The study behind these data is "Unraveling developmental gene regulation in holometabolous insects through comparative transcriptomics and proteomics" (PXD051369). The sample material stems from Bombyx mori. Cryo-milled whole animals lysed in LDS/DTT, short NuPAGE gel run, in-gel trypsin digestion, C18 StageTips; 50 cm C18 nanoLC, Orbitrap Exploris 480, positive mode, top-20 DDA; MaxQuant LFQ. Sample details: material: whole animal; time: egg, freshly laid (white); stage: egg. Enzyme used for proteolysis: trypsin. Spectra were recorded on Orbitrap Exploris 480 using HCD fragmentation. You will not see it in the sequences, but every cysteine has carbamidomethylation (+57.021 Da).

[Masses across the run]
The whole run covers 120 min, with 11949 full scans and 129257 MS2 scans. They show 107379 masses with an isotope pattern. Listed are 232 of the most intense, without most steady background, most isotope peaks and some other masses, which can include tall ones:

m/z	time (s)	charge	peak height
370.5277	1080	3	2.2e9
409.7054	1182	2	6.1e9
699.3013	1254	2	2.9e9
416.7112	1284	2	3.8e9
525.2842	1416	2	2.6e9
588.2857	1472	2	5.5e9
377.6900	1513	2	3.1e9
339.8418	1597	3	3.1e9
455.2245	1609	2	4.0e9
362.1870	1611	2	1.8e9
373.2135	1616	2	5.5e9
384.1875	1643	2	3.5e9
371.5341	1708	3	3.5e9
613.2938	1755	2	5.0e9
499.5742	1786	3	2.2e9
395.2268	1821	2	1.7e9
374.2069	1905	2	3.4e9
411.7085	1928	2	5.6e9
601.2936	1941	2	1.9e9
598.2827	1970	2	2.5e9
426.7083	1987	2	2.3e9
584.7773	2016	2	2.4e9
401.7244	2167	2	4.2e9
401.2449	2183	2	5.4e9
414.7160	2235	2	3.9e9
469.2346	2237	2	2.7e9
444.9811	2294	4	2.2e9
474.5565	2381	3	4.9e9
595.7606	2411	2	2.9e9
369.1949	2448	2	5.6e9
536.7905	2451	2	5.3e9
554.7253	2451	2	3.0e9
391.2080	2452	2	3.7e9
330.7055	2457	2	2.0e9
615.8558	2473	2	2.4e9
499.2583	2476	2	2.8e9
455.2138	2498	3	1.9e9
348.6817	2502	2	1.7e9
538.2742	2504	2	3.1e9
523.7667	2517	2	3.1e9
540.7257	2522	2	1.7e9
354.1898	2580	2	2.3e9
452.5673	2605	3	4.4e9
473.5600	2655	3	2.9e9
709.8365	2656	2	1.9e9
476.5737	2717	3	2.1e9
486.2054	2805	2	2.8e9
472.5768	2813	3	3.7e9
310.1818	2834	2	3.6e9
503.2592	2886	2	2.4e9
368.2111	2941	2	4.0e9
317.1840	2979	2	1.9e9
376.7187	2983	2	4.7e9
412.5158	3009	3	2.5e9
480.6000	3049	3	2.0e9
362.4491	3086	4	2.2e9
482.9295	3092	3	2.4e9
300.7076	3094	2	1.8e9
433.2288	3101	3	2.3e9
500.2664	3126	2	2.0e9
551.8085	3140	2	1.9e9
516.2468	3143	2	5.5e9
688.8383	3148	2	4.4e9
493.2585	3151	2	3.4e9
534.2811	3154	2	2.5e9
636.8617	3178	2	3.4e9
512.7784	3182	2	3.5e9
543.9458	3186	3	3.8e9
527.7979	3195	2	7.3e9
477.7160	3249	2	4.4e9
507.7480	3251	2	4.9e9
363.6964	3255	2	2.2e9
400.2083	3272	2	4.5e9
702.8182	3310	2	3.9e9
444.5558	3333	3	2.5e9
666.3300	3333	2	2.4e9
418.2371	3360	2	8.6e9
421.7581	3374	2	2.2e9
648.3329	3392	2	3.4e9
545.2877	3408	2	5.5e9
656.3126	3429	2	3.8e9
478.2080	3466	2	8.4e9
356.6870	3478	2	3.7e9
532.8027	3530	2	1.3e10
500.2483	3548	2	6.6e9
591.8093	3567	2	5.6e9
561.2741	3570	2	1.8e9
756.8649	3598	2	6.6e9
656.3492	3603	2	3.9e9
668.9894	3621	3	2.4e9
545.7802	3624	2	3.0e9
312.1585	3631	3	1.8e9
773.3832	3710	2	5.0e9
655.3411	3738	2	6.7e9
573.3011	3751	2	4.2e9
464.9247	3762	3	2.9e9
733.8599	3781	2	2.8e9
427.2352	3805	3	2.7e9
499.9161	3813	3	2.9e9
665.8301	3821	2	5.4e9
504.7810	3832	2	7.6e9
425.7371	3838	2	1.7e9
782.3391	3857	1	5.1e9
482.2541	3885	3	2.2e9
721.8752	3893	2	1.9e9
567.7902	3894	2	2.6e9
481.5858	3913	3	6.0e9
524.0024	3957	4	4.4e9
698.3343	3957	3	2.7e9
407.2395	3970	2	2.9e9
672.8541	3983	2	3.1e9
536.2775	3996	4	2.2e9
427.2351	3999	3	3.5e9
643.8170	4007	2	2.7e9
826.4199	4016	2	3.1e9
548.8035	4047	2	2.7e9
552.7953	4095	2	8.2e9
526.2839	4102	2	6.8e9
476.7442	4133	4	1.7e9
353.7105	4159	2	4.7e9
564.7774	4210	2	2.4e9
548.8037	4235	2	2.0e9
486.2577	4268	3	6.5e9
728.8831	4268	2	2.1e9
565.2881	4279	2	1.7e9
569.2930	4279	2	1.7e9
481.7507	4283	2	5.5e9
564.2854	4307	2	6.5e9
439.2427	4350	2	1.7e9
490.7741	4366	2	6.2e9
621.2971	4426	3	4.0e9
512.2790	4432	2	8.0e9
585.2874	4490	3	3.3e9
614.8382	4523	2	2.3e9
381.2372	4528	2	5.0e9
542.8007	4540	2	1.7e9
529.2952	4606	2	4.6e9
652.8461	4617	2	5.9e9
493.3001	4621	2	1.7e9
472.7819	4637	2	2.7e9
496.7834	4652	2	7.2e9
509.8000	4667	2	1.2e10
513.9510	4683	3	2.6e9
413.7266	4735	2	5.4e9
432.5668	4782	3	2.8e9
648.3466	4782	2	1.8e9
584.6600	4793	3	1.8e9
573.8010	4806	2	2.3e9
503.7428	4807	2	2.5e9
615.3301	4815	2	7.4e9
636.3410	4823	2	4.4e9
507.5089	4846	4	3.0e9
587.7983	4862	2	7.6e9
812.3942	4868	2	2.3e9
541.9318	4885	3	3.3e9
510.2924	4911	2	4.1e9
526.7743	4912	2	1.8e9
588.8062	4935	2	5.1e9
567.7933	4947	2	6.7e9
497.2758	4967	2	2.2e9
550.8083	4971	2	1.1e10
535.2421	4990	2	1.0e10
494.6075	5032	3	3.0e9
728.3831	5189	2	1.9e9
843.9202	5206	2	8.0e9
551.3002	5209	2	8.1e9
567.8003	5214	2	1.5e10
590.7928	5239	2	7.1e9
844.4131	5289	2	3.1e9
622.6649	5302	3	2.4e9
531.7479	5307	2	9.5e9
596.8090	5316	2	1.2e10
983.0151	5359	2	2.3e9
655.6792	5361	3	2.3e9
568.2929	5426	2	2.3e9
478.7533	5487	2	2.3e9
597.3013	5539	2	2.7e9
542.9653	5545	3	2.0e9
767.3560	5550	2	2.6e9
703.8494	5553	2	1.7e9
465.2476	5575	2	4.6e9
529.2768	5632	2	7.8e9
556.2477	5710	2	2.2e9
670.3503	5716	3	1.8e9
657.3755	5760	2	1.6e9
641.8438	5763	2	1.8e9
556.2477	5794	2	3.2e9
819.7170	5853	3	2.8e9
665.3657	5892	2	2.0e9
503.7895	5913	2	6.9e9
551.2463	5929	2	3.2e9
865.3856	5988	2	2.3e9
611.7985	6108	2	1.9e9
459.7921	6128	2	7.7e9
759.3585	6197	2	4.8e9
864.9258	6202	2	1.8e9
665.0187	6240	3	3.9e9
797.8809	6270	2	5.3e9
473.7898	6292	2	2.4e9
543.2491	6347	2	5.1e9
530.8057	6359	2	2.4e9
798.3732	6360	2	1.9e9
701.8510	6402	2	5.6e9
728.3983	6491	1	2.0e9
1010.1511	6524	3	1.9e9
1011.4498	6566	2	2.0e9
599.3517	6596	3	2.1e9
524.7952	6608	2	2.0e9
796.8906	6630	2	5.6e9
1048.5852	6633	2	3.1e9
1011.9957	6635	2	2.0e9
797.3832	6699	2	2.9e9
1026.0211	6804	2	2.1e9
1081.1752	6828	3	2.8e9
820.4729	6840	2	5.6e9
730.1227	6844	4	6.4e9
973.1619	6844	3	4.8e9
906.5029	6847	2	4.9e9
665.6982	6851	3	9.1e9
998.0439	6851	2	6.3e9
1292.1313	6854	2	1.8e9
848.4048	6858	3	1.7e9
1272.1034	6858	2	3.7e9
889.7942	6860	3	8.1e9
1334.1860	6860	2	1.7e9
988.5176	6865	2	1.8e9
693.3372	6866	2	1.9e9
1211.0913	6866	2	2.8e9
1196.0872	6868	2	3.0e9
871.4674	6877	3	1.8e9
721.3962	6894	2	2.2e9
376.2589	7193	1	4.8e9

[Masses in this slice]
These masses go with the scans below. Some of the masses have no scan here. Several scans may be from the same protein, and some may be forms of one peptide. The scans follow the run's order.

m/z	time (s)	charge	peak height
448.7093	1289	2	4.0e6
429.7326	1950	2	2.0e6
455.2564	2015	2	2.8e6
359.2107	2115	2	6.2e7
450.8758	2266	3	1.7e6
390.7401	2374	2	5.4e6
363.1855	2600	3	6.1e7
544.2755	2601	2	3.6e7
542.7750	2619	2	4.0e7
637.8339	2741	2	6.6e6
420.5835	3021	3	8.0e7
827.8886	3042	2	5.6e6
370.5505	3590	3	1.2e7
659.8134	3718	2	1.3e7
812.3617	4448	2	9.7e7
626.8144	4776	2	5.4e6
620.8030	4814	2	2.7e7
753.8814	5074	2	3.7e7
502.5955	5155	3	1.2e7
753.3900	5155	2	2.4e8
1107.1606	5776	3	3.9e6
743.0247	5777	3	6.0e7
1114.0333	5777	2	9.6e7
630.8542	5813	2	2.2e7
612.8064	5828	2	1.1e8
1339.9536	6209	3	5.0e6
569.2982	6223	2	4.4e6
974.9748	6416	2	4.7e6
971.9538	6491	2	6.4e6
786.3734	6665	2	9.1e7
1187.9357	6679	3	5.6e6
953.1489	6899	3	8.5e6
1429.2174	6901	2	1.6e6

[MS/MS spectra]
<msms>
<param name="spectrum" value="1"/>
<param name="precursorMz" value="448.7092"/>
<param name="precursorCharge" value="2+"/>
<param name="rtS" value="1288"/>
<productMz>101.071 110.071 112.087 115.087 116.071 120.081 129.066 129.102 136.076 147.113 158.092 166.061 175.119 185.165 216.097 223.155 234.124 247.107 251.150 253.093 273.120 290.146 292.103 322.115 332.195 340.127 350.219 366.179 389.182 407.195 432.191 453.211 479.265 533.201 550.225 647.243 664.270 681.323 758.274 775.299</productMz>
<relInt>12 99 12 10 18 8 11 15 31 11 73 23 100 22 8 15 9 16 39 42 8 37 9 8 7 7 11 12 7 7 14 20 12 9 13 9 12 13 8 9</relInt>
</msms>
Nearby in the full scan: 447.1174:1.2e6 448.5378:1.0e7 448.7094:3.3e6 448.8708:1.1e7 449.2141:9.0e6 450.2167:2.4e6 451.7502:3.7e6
Peak assignments: 101.071 -> immonium Q, 120.081 -> immonium F, 129.102 -> y1-H2O, 147.113 -> y1, 216.097 -> b2, 332.195 -> y3, 389.182 -> y7-H2O(2+), 479.265 -> y4, 681.323 -> y6
Plausible peptides:
1. TNSDFGQK [0.65]
From: Carboxylic ester hydrolase (Bmcce-7, E1CGA6), if the peptide is right

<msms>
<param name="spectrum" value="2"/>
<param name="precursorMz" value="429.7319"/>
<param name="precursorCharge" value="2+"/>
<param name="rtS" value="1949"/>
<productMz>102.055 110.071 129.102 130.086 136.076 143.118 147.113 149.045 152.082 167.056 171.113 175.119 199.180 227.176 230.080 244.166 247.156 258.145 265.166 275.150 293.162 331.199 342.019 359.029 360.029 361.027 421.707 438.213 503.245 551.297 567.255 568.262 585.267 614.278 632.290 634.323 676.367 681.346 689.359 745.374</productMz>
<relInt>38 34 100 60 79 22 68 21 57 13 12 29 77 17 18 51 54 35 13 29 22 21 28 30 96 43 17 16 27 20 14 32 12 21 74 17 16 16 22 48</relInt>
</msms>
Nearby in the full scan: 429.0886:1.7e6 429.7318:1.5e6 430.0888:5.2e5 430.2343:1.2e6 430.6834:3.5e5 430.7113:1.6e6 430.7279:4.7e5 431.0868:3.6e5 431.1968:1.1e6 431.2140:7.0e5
Peak assignments: 102.055 -> immonium E, 129.102 -> y1-H2O, 130.086 -> y1-NH3, 147.113 -> y1, 199.180 -> a2, 227.176 -> b2, 244.166 -> y2, 331.199 -> y3, 503.245 -> y5, 614.278 -> y6-H2O, 632.290 -> y6, 745.374 -> y7
Plausible peptides:
1. ILEGDSPK [0.99]
From: piRNA biogenesis protein EXD1 (EXD1, H9IUR0)

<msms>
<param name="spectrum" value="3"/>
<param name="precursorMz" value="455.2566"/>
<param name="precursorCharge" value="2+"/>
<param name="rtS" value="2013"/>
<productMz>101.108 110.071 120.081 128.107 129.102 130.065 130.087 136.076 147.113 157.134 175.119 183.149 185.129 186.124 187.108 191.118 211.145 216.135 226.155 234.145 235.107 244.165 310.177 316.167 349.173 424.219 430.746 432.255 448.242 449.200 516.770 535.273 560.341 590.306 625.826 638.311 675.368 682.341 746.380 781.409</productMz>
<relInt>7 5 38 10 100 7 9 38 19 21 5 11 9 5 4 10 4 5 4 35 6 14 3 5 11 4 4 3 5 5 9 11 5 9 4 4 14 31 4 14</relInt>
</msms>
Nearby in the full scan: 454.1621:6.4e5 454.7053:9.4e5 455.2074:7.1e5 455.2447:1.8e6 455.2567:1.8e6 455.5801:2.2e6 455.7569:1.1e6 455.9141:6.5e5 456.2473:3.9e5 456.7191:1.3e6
Peak assignments: 101.108 -> a1, 129.102 -> y1-H2O, 130.087 -> y1-NH3, 136.076 -> immonium Y, 147.113 -> y1, 216.135 -> b2, 226.155 -> y2-H2O, 244.165 -> y2, 746.380 -> b7-NH3, 781.409 -> y7
Plausible peptides:
1. KSIYSSPK [0.75]
From: DNA 5'-3' helicase (100126867, A0A8R2M2S1), if the peptide is right

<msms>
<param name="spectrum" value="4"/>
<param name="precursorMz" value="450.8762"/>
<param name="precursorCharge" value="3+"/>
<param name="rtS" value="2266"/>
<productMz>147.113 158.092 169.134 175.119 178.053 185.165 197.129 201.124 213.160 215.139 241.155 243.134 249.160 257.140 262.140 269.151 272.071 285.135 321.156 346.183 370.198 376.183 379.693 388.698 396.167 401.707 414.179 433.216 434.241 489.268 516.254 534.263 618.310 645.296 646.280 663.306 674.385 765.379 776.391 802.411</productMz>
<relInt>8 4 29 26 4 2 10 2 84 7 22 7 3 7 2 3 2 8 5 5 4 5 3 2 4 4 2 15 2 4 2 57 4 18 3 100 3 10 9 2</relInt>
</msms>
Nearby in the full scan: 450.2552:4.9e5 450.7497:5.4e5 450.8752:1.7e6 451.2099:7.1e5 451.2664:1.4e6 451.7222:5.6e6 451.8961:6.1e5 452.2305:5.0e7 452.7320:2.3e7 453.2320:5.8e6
Peak assignments: 158.092 -> y1-NH3, 175.119 -> y1, 272.071 -> b2-H2O, 674.385 -> y5
Plausible peptides:
1. ECINCEELKR [0.60]
From: TNFR-Cys domain-containing protein (A0A8R2C6Q8), if the peptide is right
Likely interfering peptide: HFELGGDK/2 at m/z 451.72, with 147.113 -> y1, 262.140 -> y2, 285.135 -> b2, 376.183 -> y4, 414.179 -> b3, 489.268 -> y5, 618.310 -> y6, 765.379 -> y7

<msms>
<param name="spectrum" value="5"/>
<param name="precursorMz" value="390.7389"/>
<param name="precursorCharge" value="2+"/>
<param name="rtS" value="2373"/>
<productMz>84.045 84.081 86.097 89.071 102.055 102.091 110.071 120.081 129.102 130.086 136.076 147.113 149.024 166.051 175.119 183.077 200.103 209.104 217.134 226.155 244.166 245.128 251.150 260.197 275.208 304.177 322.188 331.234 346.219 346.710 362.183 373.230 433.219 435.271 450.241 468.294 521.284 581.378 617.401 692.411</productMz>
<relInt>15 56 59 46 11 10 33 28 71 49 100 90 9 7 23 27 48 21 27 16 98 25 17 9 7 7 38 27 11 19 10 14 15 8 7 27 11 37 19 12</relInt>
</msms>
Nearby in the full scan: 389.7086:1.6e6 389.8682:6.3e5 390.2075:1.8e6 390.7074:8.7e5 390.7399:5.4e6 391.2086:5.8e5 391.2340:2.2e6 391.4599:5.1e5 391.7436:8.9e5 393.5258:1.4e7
Peak assignments: 84.045 -> immonium Q-NH3, 84.081 -> immonium K-NH3, 86.097 -> immonium L/I, 110.071 -> immonium H, 129.102 -> y1-H2O, 130.086 -> y1-NH3, 147.113 -> y1, 183.077 -> b2-NH3, 200.103 -> b2, 209.104 -> int. HA, 251.150 -> int. IH, 260.197 -> y2, 322.188 -> int. IHA, 331.234 -> y3, 346.710 -> y6-NH3(2+), 433.219 -> b4-NH3, 435.271 -> int. IHAL, 468.294 -> y4, 521.284 -> b5, 581.378 -> y5, 692.411 -> y6-NH3
Plausible peptides:
1. AQIHALK [0.99]
From: Carboxylic ester hydrolase (Bmcce-7, E1CGA6)

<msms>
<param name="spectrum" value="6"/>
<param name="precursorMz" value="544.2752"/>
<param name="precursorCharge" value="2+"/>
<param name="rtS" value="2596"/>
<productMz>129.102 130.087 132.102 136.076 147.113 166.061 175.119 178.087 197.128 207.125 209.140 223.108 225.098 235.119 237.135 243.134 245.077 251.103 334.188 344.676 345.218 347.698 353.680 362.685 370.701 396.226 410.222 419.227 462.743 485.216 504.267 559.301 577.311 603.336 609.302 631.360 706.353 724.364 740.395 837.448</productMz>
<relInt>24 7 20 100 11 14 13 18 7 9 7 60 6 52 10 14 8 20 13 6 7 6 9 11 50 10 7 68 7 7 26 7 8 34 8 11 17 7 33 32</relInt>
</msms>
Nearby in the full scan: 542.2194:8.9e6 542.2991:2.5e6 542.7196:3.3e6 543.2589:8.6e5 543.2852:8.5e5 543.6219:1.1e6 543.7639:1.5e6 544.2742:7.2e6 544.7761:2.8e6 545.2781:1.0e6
Peak assignments: 132.102 -> y1, 136.076 -> immonium Y, 207.125 -> int. PH-CO, 209.140 -> int. HV-CO, 223.108 -> a2, 235.119 -> int. PH, 237.135 -> int. HV, 243.134 -> y2-H2O, 245.077 -> int. DE, 251.103 -> b2, 334.188 -> int. PHV, 370.701 -> y6(2+), 410.222 -> y7-H2O(2+), 419.227 -> y7(2+), 462.743 -> y8(2+), 485.216 -> b4, 504.267 -> y4, 577.311 -> int. PHVKD, 603.336 -> y5, 706.353 -> int. PHVKDE, 740.395 -> y6, 837.448 -> y7
Plausible peptides:
1. YSPHVKDEL [0.99]
From: Carboxylic ester hydrolase (Bmcce-7, E1CGA6)

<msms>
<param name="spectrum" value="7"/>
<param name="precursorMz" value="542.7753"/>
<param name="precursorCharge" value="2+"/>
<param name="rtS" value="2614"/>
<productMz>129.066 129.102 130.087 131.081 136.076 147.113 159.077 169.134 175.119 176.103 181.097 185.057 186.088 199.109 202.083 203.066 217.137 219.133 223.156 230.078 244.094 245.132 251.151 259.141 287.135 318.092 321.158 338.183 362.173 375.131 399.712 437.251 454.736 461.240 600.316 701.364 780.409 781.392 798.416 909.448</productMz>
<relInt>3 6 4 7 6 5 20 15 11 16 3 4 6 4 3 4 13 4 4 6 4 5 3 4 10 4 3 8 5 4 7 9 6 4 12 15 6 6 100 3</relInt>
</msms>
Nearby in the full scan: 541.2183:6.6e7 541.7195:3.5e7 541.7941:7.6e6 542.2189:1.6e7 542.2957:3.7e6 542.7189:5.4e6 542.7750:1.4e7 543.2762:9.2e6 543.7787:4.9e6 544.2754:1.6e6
Peak assignments: 131.081 -> a2, 136.076 -> immonium Y, 159.077 -> b2, 175.119 -> y1, 181.097 -> int. PT-H2O, 186.088 -> int. GQ, 199.109 -> int. PT, 259.141 -> a3, 287.135 -> b3, 321.158 -> y2-NH3, 338.183 -> y2, 362.173 -> int. PTY, 399.712 -> y6(2+), 437.251 -> y3, 454.736 -> y7-H2O(2+), 461.240 -> int. PTYV, 600.316 -> y4, 701.364 -> y5, 780.409 -> y6-H2O, 781.392 -> y6-NH3, 798.416 -> y6, 909.448 -> y7-NH3
Plausible peptides:
1. TGQPTYVYR [0.99]
From: Carboxylic ester hydrolase (Bmcce-7, E1CGA6)

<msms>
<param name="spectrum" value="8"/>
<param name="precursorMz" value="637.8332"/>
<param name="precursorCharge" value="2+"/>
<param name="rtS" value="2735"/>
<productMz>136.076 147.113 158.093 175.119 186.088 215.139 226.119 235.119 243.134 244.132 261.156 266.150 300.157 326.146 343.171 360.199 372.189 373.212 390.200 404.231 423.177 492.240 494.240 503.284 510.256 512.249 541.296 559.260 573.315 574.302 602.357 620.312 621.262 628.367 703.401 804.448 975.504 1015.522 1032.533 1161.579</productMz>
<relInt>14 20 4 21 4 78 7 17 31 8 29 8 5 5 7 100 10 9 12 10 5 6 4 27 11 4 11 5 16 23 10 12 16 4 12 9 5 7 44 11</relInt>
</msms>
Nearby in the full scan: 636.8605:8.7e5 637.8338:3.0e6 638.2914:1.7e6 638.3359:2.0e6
Peak assignments: 147.113 -> y1, 215.139 -> a2, 243.134 -> b2, 244.132 -> y2-NH3, 261.156 -> y2, 300.157 -> b3, 372.189 -> y3-H2O, 390.200 -> y3, 503.284 -> y4, 602.357 -> y5, 703.401 -> y6, 804.448 -> y7, 975.504 -> y9, 1032.533 -> y10, 1161.579 -> y11
Plausible peptides:
1. LEGGNTTVLENK [0.99]
From: Thioredoxin (732882, Q1HQB0)

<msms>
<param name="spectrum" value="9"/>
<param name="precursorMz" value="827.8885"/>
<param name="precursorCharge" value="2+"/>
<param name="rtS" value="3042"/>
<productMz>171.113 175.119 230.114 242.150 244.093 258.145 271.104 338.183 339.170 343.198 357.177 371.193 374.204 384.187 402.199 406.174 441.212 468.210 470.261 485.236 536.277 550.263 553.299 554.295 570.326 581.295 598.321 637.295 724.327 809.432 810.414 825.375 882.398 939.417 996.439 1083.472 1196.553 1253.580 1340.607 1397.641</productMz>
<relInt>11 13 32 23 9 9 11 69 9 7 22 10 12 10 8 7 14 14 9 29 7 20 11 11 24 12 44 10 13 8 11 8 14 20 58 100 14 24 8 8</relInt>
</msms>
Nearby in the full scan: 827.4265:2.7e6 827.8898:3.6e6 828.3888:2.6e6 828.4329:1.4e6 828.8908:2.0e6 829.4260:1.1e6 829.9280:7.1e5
Peak assignments: 171.113 -> b2, 175.119 -> y1, 258.145 -> b3, 338.183 -> y2, 374.204 -> a5, 384.187 -> b5-H2O, 402.199 -> b5, 441.212 -> b6-H2O, 550.263 -> y4, 554.295 -> b7-H2O, 637.295 -> y5, 724.327 -> y6, 825.375 -> y7, 882.398 -> y8, 939.417 -> y9, 996.439 -> y10, 1083.472 -> y11, 1196.553 -> y12, 1253.580 -> y13, 1340.607 -> y14, 1397.641 -> y15
Plausible peptides:
1. GLSGSGLSGGGTSSPDYR [0.99]
From: Uncharacterized protein (A0A8R1WJ24)

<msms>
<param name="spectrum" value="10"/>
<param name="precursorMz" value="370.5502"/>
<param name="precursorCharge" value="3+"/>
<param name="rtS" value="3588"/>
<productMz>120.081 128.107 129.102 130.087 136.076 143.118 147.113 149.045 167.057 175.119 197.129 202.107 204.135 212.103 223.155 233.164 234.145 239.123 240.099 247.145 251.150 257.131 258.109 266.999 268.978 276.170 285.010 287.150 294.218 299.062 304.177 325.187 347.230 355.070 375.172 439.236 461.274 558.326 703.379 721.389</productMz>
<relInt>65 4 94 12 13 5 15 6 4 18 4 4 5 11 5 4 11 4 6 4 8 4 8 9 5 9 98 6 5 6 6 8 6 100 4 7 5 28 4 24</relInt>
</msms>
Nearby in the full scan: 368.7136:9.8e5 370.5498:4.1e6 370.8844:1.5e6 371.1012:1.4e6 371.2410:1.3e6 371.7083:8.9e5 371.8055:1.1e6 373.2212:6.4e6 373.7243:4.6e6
Peak assignments: 120.081 -> immonium F, 129.102 -> y1-H2O, 130.087 -> y1-NH3, 136.076 -> immonium Y, 147.113 -> y1, 233.164 -> a2, 234.145 -> y2, 325.187 -> b5(2+), 347.230 -> y3, 439.236 -> int. FKY, 461.274 -> y4, 558.326 -> y5, 703.379 -> y6-H2O, 721.389 -> y6
Plausible peptides:
1. IFKYPNLSK [0.99]
From: Carboxylic ester hydrolase (Bmcce-7, E1CGA6)

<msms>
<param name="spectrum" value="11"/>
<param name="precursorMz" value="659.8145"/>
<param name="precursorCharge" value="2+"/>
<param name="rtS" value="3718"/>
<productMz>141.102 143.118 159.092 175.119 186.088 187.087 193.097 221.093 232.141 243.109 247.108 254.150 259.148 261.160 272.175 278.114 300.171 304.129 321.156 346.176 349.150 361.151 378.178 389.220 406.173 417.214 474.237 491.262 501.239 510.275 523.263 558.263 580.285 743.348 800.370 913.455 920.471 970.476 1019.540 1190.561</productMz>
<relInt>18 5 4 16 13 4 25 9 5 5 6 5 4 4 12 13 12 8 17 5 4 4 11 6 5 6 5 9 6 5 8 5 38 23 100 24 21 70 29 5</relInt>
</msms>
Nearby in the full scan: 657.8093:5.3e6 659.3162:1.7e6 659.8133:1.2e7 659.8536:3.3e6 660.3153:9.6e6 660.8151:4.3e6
Peak assignments: 175.119 -> y1, 186.088 -> b3, 193.097 -> int. GY-CO, 221.093 -> int. GY, 232.141 -> y2, 278.114 -> int. GYG, 321.156 -> a4, 349.150 -> b4, 378.178 -> a5, 406.173 -> b5, 523.263 -> y5, 558.263 -> b7-H2O, 580.285 -> y6, 743.348 -> y7, 800.370 -> y8, 913.455 -> y9, 970.476 -> y10, 1190.561 -> y12
Plausible peptides:
1. GAGYGLGYGGYAGR [0.99]
From: Chorion class B (BmCho-80, A0A0K2S333)

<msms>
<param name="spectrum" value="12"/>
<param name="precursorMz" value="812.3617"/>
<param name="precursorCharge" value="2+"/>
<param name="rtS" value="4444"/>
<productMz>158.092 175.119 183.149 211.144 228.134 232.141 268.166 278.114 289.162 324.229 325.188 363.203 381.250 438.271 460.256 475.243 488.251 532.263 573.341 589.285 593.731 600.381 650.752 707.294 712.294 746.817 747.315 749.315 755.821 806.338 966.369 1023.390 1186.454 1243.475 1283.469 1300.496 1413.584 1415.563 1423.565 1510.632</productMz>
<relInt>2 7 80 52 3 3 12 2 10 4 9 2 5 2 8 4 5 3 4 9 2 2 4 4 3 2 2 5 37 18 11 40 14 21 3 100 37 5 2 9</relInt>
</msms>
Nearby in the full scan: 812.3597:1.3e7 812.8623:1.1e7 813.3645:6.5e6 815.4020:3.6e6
Peak assignments: 158.092 -> y1-NH3, 175.119 -> y1, 183.149 -> a2, 211.144 -> b2, 228.134 -> int. IGG, 232.141 -> y2, 268.166 -> int. PIG, 278.114 -> int. GGY, 289.162 -> y3, 324.229 -> b3, 325.188 -> int. PIGG, 381.250 -> b4, 438.271 -> b5, 475.243 -> y4, 488.251 -> int. PIGGY, 532.263 -> y5, 589.285 -> y6, 593.731 -> y11(2+), 650.752 -> y13(2+), 707.294 -> y14(2+), 749.315 -> y7, 755.821 -> y15(2+), 806.338 -> y8, 966.369 -> y9, 1023.390 -> y10, 1186.454 -> y11, 1243.475 -> y12, 1283.469 -> y13-NH3, 1300.496 -> y13, 1413.584 -> y14, 1510.632 -> y15
Plausible peptides:
1. IPIGGYGCGCGGWGGR [0.99]
From: Chorion class B (BmCho-80, A0A0K2S333)

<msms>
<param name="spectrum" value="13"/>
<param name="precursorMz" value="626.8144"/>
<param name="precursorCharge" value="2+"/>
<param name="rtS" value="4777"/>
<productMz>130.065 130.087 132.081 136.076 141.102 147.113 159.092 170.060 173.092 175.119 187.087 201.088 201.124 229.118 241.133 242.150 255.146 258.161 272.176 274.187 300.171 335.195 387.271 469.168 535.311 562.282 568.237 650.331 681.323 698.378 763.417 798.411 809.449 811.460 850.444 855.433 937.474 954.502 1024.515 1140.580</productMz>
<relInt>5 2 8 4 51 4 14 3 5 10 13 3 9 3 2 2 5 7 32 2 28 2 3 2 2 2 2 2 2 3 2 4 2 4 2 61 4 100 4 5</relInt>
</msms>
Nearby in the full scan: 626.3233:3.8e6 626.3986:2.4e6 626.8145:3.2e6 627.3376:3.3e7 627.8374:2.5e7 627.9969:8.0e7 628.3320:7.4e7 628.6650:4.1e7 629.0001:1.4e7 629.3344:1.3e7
Peak assignments: 175.119 -> y1, 201.124 -> a2, 229.118 -> b2, 650.331 -> y5, 763.417 -> y6, 850.444 -> y7, 937.474 -> y8, 1024.515 -> y9
Plausible peptides:
1. DLSSSLTCTLR [0.90]
From: Uncharacterized protein (A0A8R1WJ24)

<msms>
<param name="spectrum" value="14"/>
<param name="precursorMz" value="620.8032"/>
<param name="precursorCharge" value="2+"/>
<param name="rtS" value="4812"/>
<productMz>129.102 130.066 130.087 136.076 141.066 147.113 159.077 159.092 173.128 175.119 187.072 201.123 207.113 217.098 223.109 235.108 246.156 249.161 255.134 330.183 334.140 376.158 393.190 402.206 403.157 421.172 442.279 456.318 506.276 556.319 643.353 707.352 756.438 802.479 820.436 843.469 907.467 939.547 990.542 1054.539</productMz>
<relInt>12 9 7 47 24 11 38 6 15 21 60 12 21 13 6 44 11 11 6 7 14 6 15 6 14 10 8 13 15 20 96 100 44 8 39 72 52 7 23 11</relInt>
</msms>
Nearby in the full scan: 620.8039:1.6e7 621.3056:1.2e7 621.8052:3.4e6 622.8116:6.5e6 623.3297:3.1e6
Peak assignments: 159.077 -> a2, 173.128 -> int. SL-CO, 175.119 -> y1, 187.072 -> b2, 201.123 -> int. SL, 207.113 -> int. FS-CO, 217.098 -> int. FS-H2O, 235.108 -> int. FS, 246.156 -> y2, 334.140 -> b3, 393.190 -> y3, 402.206 -> y7-NH3(2+), 403.157 -> b4-H2O, 421.172 -> b4, 442.279 -> y4-CH4SO, 506.276 -> y4, 556.319 -> y5-CH4SO, 643.353 -> y6-CH4SO, 707.352 -> y6, 756.438 -> y7-CH4SO, 820.436 -> y7, 843.469 -> y8-CH4SO, 907.467 -> y8, 990.542 -> y9-CH4SO, 1054.539 -> y9
Plausible peptides:
1. GEFSLSNLM[Oxidation]AR [0.99]
From: Carboxylic ester hydrolase (Bmcce-7, E1CGA6)

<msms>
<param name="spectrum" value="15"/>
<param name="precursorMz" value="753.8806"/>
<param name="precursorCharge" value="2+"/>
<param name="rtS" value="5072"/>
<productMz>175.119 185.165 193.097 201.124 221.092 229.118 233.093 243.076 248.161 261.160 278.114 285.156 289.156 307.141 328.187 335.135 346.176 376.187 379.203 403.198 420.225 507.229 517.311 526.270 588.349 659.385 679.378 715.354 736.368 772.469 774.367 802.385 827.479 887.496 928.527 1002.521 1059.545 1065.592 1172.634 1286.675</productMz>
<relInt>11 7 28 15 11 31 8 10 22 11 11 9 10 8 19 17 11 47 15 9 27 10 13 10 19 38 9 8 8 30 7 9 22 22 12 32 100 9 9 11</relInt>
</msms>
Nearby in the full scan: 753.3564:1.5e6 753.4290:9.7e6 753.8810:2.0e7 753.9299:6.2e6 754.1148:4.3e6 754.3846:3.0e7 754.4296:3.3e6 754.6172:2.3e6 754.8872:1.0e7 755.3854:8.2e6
Peak assignments: 175.119 -> y1, 193.097 -> a2, 201.124 -> int. DI-CO, 221.092 -> b2, 229.118 -> int. DI, 278.114 -> b3, 285.156 -> int. GGLG, 307.141 -> a4, 335.135 -> b4, 517.311 -> y5, 588.349 -> y6, 659.385 -> y7, 772.469 -> y8, 887.496 -> y9, 1002.521 -> y10, 1059.545 -> y11, 1172.634 -> y12, 1286.675 -> y14
Plausible peptides:
1. GYGGLGN[Deamidated]DIAAASALR [0.99]
From: Chorion class B (BmCho-80, A0A0K2S333)

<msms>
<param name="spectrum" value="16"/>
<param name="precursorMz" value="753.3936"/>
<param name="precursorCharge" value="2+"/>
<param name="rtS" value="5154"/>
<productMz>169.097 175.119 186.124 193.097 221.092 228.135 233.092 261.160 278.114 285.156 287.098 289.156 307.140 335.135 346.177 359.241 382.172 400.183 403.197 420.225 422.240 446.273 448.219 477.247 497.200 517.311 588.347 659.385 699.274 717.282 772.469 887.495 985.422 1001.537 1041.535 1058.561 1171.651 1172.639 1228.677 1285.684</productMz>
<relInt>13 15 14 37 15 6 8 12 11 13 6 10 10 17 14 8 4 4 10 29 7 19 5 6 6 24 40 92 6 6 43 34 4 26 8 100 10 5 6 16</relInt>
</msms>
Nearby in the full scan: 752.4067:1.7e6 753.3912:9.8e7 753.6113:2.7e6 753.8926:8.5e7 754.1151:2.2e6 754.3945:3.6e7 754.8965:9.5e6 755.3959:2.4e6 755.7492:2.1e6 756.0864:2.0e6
Against scan 15, this peptide measures about 0.97 Da lighter. The peaks in common include scan 15's b3, b4, y1, y5, y6, y7, y8 and y9. Moved by the same mass: that scan's y10 to 1001.537, y11 to 1058.561, y12 to 1171.651, y14 to 1285.684.
Peak assignments: 175.119 -> y1, 193.097 -> a2, 221.092 -> b2, 228.135 -> int. GGL, 278.114 -> b3, 285.156 -> int. LGN, 287.098 -> int. GND, 307.140 -> a4, 335.135 -> b4, 359.241 -> y3, 400.183 -> int. LGND, 420.225 -> a5, 446.273 -> y4, 448.219 -> b5, 517.311 -> y5, 588.347 -> y6, 659.385 -> y7, 717.282 -> b8-NH3, 772.469 -> y8, 887.495 -> y9, 1001.537 -> y10, 1041.535 -> y11-NH3, 1058.561 -> y11, 1171.651 -> y12, 1228.677 -> y13, 1285.684 -> y14
Plausible peptides:
1. GYGGLGNDIAAASALR [0.90]
From: Chorion class B (BmCho-80, A0A0K2S333)

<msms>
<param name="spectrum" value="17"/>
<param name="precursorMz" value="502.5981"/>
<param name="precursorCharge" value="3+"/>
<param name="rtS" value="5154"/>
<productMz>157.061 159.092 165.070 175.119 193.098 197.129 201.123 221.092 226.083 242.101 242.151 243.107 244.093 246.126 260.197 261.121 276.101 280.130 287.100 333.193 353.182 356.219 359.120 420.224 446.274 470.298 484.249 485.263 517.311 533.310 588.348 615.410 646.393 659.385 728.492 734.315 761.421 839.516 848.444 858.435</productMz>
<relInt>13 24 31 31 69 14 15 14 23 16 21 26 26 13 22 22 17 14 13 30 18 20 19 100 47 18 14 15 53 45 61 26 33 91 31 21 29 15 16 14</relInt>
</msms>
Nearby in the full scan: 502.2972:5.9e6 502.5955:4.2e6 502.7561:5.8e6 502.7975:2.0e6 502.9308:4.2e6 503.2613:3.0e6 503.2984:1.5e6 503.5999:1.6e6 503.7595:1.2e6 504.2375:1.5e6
The same neutral mass as scan 16, at another charge and at about the same time. Shared peaks include scan 16's b2, y1, y4, y5, y6 and y7.
Peak assignments: 175.119 -> y1, 193.098 -> a2, 221.092 -> b2, 287.100 -> int. GND, 446.274 -> y4, 517.311 -> y5, 588.348 -> y6, 659.385 -> y7, 734.315 -> b8
Plausible peptides:
1. GYGGLGNDIAAASALR [0.90]
From: Chorion class B (BmCho-80, A0A0K2S333)

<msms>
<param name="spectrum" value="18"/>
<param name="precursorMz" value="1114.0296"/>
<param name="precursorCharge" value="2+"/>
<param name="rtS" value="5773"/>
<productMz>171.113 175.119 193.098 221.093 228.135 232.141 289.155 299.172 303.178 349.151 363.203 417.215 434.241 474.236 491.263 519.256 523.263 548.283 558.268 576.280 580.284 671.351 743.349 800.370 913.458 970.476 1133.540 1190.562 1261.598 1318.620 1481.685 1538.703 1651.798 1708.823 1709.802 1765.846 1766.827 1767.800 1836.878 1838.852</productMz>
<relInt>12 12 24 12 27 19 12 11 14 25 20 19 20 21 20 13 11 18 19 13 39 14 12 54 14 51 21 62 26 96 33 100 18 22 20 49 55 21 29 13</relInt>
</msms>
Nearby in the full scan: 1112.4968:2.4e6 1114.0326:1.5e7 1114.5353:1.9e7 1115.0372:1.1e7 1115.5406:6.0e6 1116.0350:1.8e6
Against scan 11, this peptide measures about 908.43 Da heavier. The peaks in common include scan 11's y2, y5, y6, y7, y8, y9, y10 and y12.
Peak assignments: 171.113 -> b2, 175.119 -> y1, 193.098 -> int. GY-CO, 221.093 -> int. GY, 228.135 -> b3, 232.141 -> y2, 299.172 -> int. AGGL, 303.178 -> y3, 349.151 -> int. GYAG, 491.263 -> a6, 519.256 -> b6, 523.263 -> y5, 548.283 -> a7, 558.268 -> b7-H2O, 576.280 -> b7, 580.284 -> y6, 671.351 -> b8-H2O, 743.349 -> y7, 800.370 -> y8, 913.458 -> y9, 970.476 -> y10, 1133.540 -> y11, 1190.562 -> y12, 1261.598 -> y13, 1318.620 -> y14, 1481.685 -> y15, 1538.703 -> y16, 1651.798 -> y17, 1708.823 -> y18, 1765.846 -> y19, 1836.878 -> y20
Plausible peptides:
1. GIGYAGGLGYGAGYGLGYGGYAGR [0.99]
From: Chorion class B (BmCho-80, A0A0K2S333)

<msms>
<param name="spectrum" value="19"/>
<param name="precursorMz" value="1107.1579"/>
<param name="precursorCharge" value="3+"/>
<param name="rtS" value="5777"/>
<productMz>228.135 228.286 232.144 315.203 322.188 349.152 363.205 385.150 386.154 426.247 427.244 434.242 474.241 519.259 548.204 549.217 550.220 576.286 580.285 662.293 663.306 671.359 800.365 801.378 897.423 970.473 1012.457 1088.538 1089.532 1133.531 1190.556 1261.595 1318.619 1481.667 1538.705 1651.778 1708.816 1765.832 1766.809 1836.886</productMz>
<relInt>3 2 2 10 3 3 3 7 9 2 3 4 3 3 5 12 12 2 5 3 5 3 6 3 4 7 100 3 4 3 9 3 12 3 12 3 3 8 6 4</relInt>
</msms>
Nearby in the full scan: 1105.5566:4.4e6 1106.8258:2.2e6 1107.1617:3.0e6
Peak assignments: 228.135 -> b3, 519.259 -> b6, 576.286 -> b7, 671.359 -> b8-H2O, 1133.531 -> b25(2+)
Plausible peptides:
1. GIGYAGGLGYGAGYGLGYGGYAGRGWGCGCGGIW with an M+2 precursor [0.50]
From: Chorion class B (BmCho-80, A0A0K2S333), if the peptide is right

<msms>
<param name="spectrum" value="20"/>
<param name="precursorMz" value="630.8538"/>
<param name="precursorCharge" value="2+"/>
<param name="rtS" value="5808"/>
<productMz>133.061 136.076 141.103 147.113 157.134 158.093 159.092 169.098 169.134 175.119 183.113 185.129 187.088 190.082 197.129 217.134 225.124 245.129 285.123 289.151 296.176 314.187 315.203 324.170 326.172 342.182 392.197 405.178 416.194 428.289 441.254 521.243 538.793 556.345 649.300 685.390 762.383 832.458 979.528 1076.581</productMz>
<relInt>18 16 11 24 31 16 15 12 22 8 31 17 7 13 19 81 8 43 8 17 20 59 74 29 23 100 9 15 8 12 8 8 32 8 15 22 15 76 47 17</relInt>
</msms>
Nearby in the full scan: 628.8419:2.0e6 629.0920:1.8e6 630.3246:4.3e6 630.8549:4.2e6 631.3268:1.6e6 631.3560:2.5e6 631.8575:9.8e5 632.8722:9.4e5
Peak assignments: 147.113 -> y1, 157.134 -> a2, 185.129 -> b2, 315.203 -> y3, 392.197 -> int. PFF, 405.178 -> int. FEQ, 428.289 -> y4, 521.243 -> int. PFFE, 538.793 -> y9(2+), 556.345 -> y5, 649.300 -> int. PFFEQ, 685.390 -> y6, 762.383 -> int. PFFEQL, 832.458 -> y7, 979.528 -> y8, 1076.581 -> y9
Plausible peptides:
1. IAPFFEQLPAK [0.99]
From: Thioredoxin (732882, Q1HQB0)

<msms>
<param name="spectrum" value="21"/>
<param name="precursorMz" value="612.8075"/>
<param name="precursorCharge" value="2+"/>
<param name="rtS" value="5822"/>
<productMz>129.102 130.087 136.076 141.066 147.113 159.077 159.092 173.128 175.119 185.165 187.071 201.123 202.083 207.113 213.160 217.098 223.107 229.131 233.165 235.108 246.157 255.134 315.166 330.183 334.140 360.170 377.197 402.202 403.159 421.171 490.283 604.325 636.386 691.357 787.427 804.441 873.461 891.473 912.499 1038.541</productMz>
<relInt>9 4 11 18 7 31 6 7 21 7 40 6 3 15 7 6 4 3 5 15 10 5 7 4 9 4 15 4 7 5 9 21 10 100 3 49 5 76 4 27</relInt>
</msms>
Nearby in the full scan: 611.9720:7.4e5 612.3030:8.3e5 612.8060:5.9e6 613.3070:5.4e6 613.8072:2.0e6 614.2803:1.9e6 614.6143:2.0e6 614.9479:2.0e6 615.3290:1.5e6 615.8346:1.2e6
Against scan 14, the neutral mass is about 15.99 Da lighter. Shared peaks include scan 14's b2, b3, b4, y1 and y2. Shifted by that mass: that scan's y3 to 377.197, y4 to 490.283, y6 to 691.357, y7 to 804.441, y8 to 891.473.
Peak assignments: 159.077 -> a2, 173.128 -> int. SL-CO, 175.119 -> y1, 187.071 -> b2, 201.123 -> int. SL, 202.083 -> int. SN, 207.113 -> int. FS-CO, 217.098 -> int. FS-H2O, 229.131 -> y2-NH3, 235.108 -> int. FS, 246.157 -> y2, 315.166 -> int. LSN, 334.140 -> b3, 360.170 -> y3-NH3, 377.197 -> y3, 403.159 -> b4-H2O, 421.171 -> b4, 490.283 -> y4, 604.325 -> y5, 691.357 -> y6, 804.441 -> y7, 873.461 -> y8-H2O, 891.473 -> y8, 1038.541 -> y9
Plausible peptides:
1. GEFSLSNLMAR [0.99]
From: Carboxylic ester hydrolase (Bmcce-7, E1CGA6)

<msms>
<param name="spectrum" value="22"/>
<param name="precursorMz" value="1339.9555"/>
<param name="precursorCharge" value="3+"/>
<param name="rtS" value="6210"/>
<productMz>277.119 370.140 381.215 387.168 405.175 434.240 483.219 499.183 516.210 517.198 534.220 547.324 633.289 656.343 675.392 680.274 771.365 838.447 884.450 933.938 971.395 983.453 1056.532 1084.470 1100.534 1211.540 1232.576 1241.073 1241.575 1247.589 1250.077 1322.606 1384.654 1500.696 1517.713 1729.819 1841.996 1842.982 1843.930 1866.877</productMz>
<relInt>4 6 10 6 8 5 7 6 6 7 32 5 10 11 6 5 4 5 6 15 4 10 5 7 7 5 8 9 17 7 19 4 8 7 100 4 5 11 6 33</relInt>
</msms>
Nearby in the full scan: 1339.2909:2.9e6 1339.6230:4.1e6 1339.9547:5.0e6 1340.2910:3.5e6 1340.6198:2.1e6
Peak assignments: -
Plausible peptides: not identified

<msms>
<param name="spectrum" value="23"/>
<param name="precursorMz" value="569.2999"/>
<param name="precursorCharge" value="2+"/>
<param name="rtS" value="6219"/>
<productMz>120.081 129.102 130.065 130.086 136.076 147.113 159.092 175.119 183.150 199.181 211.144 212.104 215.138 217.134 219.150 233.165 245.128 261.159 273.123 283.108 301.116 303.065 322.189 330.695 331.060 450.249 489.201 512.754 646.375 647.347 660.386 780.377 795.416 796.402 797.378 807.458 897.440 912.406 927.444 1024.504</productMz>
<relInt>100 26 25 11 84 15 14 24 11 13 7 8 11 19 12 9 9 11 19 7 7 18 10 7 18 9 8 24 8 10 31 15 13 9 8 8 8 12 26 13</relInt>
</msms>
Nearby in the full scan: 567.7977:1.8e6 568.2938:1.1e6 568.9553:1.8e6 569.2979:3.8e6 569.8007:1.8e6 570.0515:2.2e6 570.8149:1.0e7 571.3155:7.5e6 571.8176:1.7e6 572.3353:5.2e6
Peak assignments: 120.081 -> immonium F, 129.102 -> y1-H2O, 130.086 -> y1-NH3, 147.113 -> y1, 183.150 -> a2, 211.144 -> b2, 489.201 -> int. PFED, 512.754 -> y8(2+), 780.377 -> y6, 927.444 -> y7, 1024.504 -> y8
Plausible peptides:
1. IPFEDLFEK [0.90]
From: Hyaluronidase (A0A8R2DJL2)

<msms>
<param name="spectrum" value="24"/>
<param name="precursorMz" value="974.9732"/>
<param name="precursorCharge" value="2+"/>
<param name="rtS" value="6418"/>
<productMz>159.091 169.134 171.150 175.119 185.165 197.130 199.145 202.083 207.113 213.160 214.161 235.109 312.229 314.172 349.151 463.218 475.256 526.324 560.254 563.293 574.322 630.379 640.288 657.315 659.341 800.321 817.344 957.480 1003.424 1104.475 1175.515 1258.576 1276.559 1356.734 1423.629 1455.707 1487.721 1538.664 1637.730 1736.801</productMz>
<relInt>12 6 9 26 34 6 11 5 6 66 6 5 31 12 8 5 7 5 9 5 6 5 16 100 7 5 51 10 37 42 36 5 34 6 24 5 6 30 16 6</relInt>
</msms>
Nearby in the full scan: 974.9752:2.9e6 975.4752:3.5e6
Peak assignments: 159.091 -> immonium W, 171.150 -> int. VV-CO, 175.119 -> y1, 185.165 -> a2, 199.145 -> int. VV, 213.160 -> b2, 214.161 -> b2 isotope, 312.229 -> b3, 314.172 -> int. VVD, 463.218 -> int. VDFT, 526.324 -> b5, 640.288 -> y5-NH3, 657.315 -> y5, 800.321 -> y6-NH3, 817.344 -> y6, 1003.424 -> y7, 1104.475 -> y8, 1175.515 -> y9, 1276.559 -> y10, 1423.629 -> y11, 1538.664 -> y12, 1637.730 -> y13, 1736.801 -> y14
Plausible peptides:
1. LVVVDFTATWCPPCQR [0.99]
From: Thioredoxin (732882, Q1HQB0)

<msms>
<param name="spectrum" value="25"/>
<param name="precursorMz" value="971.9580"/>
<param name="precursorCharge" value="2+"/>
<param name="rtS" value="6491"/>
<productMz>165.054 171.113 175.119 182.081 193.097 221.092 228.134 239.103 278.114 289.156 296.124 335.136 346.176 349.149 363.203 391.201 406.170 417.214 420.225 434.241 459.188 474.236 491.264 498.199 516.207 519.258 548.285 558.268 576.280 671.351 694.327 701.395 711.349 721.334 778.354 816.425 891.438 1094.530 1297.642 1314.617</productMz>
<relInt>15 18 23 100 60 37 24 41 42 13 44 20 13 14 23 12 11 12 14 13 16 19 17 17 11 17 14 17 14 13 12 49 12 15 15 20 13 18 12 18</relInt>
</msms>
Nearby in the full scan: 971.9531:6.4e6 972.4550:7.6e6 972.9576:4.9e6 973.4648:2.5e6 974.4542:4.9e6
Relative to scan 18, the neutral mass is about 284.14 Da lighter. The peaks in common include scan 18's b2, b3, b6 and b7.
Peak assignments: 171.113 -> b2, 182.081 -> y1, 221.092 -> y2-H2O, 228.134 -> b3, 239.103 -> y2, 278.114 -> y3-H2O, 296.124 -> y3, 335.136 -> int. GYGG, 349.149 -> int. GYAG, 363.203 -> a4, 391.201 -> b4, 459.188 -> y4, 491.264 -> a6, 516.207 -> y5, 519.258 -> b6, 548.285 -> a7, 558.268 -> b7-H2O, 576.280 -> b7, 671.351 -> b8-H2O, 891.438 -> b10-H2O, 1094.530 -> b13, 1314.617 -> b15
Plausible peptides:
1. GIGYAGGLGYGAGYGLGYGGY [0.99]
From: Chorion class B (BmCho-80, A0A0K2S333)

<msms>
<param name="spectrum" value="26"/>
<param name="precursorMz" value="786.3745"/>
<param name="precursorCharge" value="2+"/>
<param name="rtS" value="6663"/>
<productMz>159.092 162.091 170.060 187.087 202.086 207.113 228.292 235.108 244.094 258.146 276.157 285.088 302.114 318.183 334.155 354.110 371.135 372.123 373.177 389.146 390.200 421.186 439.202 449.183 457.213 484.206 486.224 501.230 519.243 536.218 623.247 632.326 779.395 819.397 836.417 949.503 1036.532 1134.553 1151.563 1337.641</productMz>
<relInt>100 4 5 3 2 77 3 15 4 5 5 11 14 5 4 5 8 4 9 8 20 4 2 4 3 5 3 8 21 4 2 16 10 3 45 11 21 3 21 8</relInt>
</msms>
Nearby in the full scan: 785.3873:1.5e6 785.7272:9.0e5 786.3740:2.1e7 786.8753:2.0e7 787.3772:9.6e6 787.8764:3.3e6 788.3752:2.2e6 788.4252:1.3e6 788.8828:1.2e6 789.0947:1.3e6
Peak assignments: 159.092 -> immonium W, 207.113 -> a2, 235.108 -> b2, 244.094 -> int. EN, 258.146 -> y2-H2O, 276.157 -> y2, 302.114 -> int. WD, 318.183 -> int. LGF, 334.155 -> int. FW, 371.135 -> int. WDS-H2O, 373.177 -> y3-NH3, 389.146 -> int. WDS, 390.200 -> y3, 421.186 -> b3, 449.183 -> int. FWD, 486.224 -> int. IENE, 501.230 -> y4-H2O, 519.243 -> y4, 536.218 -> b4, 623.247 -> b5, 632.326 -> y5, 779.395 -> y6, 819.397 -> y7-NH3, 836.417 -> y7, 949.503 -> y8, 1036.532 -> y9, 1151.563 -> y10, 1337.641 -> y11
Plausible peptides:
1. SFWDSLGFIENEK [0.99]
From: Carboxylic ester hydrolase (Bmcce-7, E1CGA6)

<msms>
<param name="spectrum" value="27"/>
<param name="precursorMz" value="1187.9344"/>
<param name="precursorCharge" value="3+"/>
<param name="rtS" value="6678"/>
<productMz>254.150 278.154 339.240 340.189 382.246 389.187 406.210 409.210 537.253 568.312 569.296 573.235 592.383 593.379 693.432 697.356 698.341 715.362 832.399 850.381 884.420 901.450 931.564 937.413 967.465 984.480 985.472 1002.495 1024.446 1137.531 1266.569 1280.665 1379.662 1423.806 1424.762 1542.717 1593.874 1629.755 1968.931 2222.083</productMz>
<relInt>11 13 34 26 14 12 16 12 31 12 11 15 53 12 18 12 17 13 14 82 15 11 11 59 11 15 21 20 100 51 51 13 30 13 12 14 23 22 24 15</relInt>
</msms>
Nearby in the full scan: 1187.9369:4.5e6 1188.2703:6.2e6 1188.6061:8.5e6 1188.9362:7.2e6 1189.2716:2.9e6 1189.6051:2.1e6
Peak assignments: 254.150 -> int. PGV, 278.154 -> y2, 339.240 -> int. PIK, 340.189 -> int. PEI, 382.246 -> int. KPGV, 389.187 -> y3-NH3, 406.210 -> y3, 537.253 -> y4, 568.312 -> b6-H2O, 569.296 -> b6-NH3, 573.235 -> int. PTDMQ, 592.383 -> int. PIKPGV, 697.356 -> b7-H2O, 698.341 -> b7-NH3, 715.362 -> b7, 850.381 -> y7, 884.420 -> b8-NH3, 901.450 -> b8, 937.413 -> y8, 984.480 -> b9-H2O, 985.472 -> b9-NH3, 1002.495 -> b9, 1024.446 -> y9, 1137.531 -> y10, 1266.569 -> y11, 1280.665 -> y23(2+), 1379.662 -> y12, 1542.717 -> y13, 1593.874 -> b15, 1629.755 -> y14, 1968.931 -> y17, 2222.083 -> y20
Plausible peptides:
1. VTNTGLEWTPIKPGVPEISYLEISSPTDMQMK [0.99]
From: Carboxylic ester hydrolase (Bmcce-7, E1CGA6)

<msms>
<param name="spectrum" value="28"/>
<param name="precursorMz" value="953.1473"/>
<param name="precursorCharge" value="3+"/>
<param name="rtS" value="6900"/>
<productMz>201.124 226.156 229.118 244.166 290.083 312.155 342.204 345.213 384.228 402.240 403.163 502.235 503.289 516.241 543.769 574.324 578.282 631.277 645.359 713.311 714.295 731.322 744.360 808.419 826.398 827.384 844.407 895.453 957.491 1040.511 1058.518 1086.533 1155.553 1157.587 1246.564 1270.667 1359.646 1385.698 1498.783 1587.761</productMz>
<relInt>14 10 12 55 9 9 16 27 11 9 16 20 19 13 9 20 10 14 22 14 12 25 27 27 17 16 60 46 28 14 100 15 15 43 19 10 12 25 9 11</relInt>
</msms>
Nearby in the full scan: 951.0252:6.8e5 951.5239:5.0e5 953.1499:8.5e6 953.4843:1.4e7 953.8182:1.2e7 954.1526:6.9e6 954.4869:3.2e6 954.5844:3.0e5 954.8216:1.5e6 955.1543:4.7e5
Peak assignments: 201.124 -> b2, 226.156 -> y2-H2O, 229.118 -> int. ID, 244.166 -> y2, 290.083 -> int. EC, 342.204 -> int. LID, 345.213 -> y3, 384.228 -> y4-H2O, 402.240 -> y4, 403.163 -> int. IEC, 502.235 -> int. CLID, 574.324 -> y6, 645.359 -> y7, 713.311 -> b7-H2O, 714.295 -> b7-NH3, 731.322 -> b7, 808.419 -> y8, 826.398 -> b8-H2O, 827.384 -> b8-NH3, 844.407 -> b8, 895.453 -> y9, 957.491 -> b9, 1040.511 -> y10-H2O, 1058.518 -> y10, 1086.533 -> b10, 1157.587 -> y11, 1246.564 -> b11, 1270.667 -> y12, 1359.646 -> b12, 1385.698 -> y13, 1498.783 -> y14, 1587.761 -> b14
Plausible peptides:
1. ISAEDTNIIECLIDLVYSYAATGTPK [0.99]
From: Carboxylic ester hydrolase (Bmcce-7, E1CGA6)

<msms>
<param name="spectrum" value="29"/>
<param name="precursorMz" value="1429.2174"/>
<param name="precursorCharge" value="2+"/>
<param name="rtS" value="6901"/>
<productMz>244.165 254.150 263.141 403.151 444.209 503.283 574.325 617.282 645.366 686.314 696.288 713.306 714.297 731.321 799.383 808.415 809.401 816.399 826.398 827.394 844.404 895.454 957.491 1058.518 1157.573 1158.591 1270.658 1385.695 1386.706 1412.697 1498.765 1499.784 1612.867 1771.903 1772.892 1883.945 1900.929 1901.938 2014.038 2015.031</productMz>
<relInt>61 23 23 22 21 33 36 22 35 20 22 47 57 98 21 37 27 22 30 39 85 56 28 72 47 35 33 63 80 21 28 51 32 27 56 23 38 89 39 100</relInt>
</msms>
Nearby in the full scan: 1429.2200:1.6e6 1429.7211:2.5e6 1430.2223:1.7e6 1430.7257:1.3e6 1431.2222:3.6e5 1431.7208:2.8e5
The same neutral mass as scan 28, in a different charge state and at about the same time. Recurring here: that scan's y7, y8, y9, y10, y11, y12, y13 and y14.
Peak assignments: 244.165 -> y2, 254.150 -> b3-H2O, 263.141 -> int. VY, 444.209 -> int. DTNI, 503.283 -> y5, 574.325 -> y6, 617.282 -> b6, 645.366 -> y7, 713.306 -> b7-H2O, 714.297 -> b7-NH3, 731.321 -> b7, 808.415 -> y8, 826.398 -> b8-H2O, 827.394 -> b8-NH3, 844.404 -> b8, 895.454 -> y9, 957.491 -> b9, 1058.518 -> y10, 1157.573 -> y11, 1270.658 -> y12, 1385.695 -> y13, 1386.706 -> y13 isotope, 1498.765 -> y14, 1771.903 -> y16, 1772.892 -> y16 isotope, 1883.945 -> y17-NH3, 1900.929 -> y17, 2014.038 -> y18
Plausible peptides:
1. ISAEDTNIIECLIDLVYSYAATGTPK [0.99]
From: Carboxylic ester hydrolase (Bmcce-7, E1CGA6)

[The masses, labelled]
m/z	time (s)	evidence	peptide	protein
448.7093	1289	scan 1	TNSDFGQK (uncertain)	Bmcce-7, if the peptide is right
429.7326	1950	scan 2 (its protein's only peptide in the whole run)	ILEGDSPK	EXD1 (rests on one peptide)
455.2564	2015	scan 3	KSIYSSPK (uncertain)	DNA 5'-3' helicase (A0A8R2M2S1), if the peptide is right
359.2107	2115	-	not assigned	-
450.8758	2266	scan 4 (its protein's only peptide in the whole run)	ECINCEELKR (uncertain)	TNFR-Cys domain-containing protein (A0A8R2C6Q8), if the peptide is right (rests on one peptide)
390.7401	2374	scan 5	AQIHALK	Bmcce-7
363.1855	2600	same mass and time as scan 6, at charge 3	YSPHVKDEL	Bmcce-7
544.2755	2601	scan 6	YSPHVKDEL	Bmcce-7
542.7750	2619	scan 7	TGQPTYVYR	Bmcce-7
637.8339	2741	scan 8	LEGGNTTVLENK	Thioredoxin (Q1HQB0)
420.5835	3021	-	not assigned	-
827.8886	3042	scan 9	GLSGSGLSGGGTSSPDYR	Uncharacterized protein (A0A8R1WJ24)
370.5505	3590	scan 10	IFKYPNLSK	Bmcce-7
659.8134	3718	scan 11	GAGYGLGYGGYAGR	BmCho-80
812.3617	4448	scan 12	IPIGGYGCGCGGWGGR	BmCho-80
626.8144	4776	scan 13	DLSSSLTCTLR	Uncharacterized protein (A0A8R1WJ24)
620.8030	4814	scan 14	GEFSLSNLM[Oxidation]AR	Bmcce-7
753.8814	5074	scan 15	GYGGLGN[Deamidated]DIAAASALR	BmCho-80
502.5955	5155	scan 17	GYGGLGNDIAAASALR	BmCho-80
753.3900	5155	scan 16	GYGGLGNDIAAASALR	BmCho-80
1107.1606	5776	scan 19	GIGYAGGLGYGAGYGLGYGGYAGRGWGCGCGGIW with an M+2 precursor (uncertain)	BmCho-80, if the peptide is right
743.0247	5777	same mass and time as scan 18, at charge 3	GIGYAGGLGYGAGYGLGYGGYAGR	BmCho-80
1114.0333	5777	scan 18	GIGYAGGLGYGAGYGLGYGGYAGR	BmCho-80
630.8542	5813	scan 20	IAPFFEQLPAK	Thioredoxin (Q1HQB0)
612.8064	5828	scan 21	GEFSLSNLMAR	Bmcce-7
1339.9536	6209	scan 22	not assigned	-
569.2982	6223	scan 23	IPFEDLFEK	Hyaluronidase (A0A8R2DJL2)
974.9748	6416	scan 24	LVVVDFTATWCPPCQR	Thioredoxin (Q1HQB0)
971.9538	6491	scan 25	GIGYAGGLGYGAGYGLGYGGY	BmCho-80
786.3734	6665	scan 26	SFWDSLGFIENEK	Bmcce-7
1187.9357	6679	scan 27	VTNTGLEWTPIKPGVPEISYLEISSPTDMQMK	Bmcce-7
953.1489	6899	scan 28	ISAEDTNIIECLIDLVYSYAATGTPK	Bmcce-7
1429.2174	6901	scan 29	ISAEDTNIIECLIDLVYSYAATGTPK	Bmcce-7

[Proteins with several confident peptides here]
- Scans 5, 6, 7, 10, 14, 21, 26, 27, 28 and 29: 8 peptides of Carboxylic ester hydrolase (Bmcce-7, E1CGA6). These scans cover residues 416-431, 436-446, 462-528 and 537-558 of its 558 residues. Scan 1 may belong here too.
- Scans 8, 20 and 24: 3 peptides of Thioredoxin (732882, Q1HQB0). These scans cover residues 24-50 and 91-102 of its 287 residues.
- Scans 9 and 13: 2 peptides of Uncharacterized protein (A0A8R1WJ24). These scans cover residues 36-46 and 95-112 of its 139 residues.
- Scans 11, 12, 15, 16, 17, 18 and 25: 5 peptides of Chorion class B (BmCho-80, A0A0K2S333). These scans cover residues 22-53 and 126-149 of its 159 residues. Scan 19 may belong here too.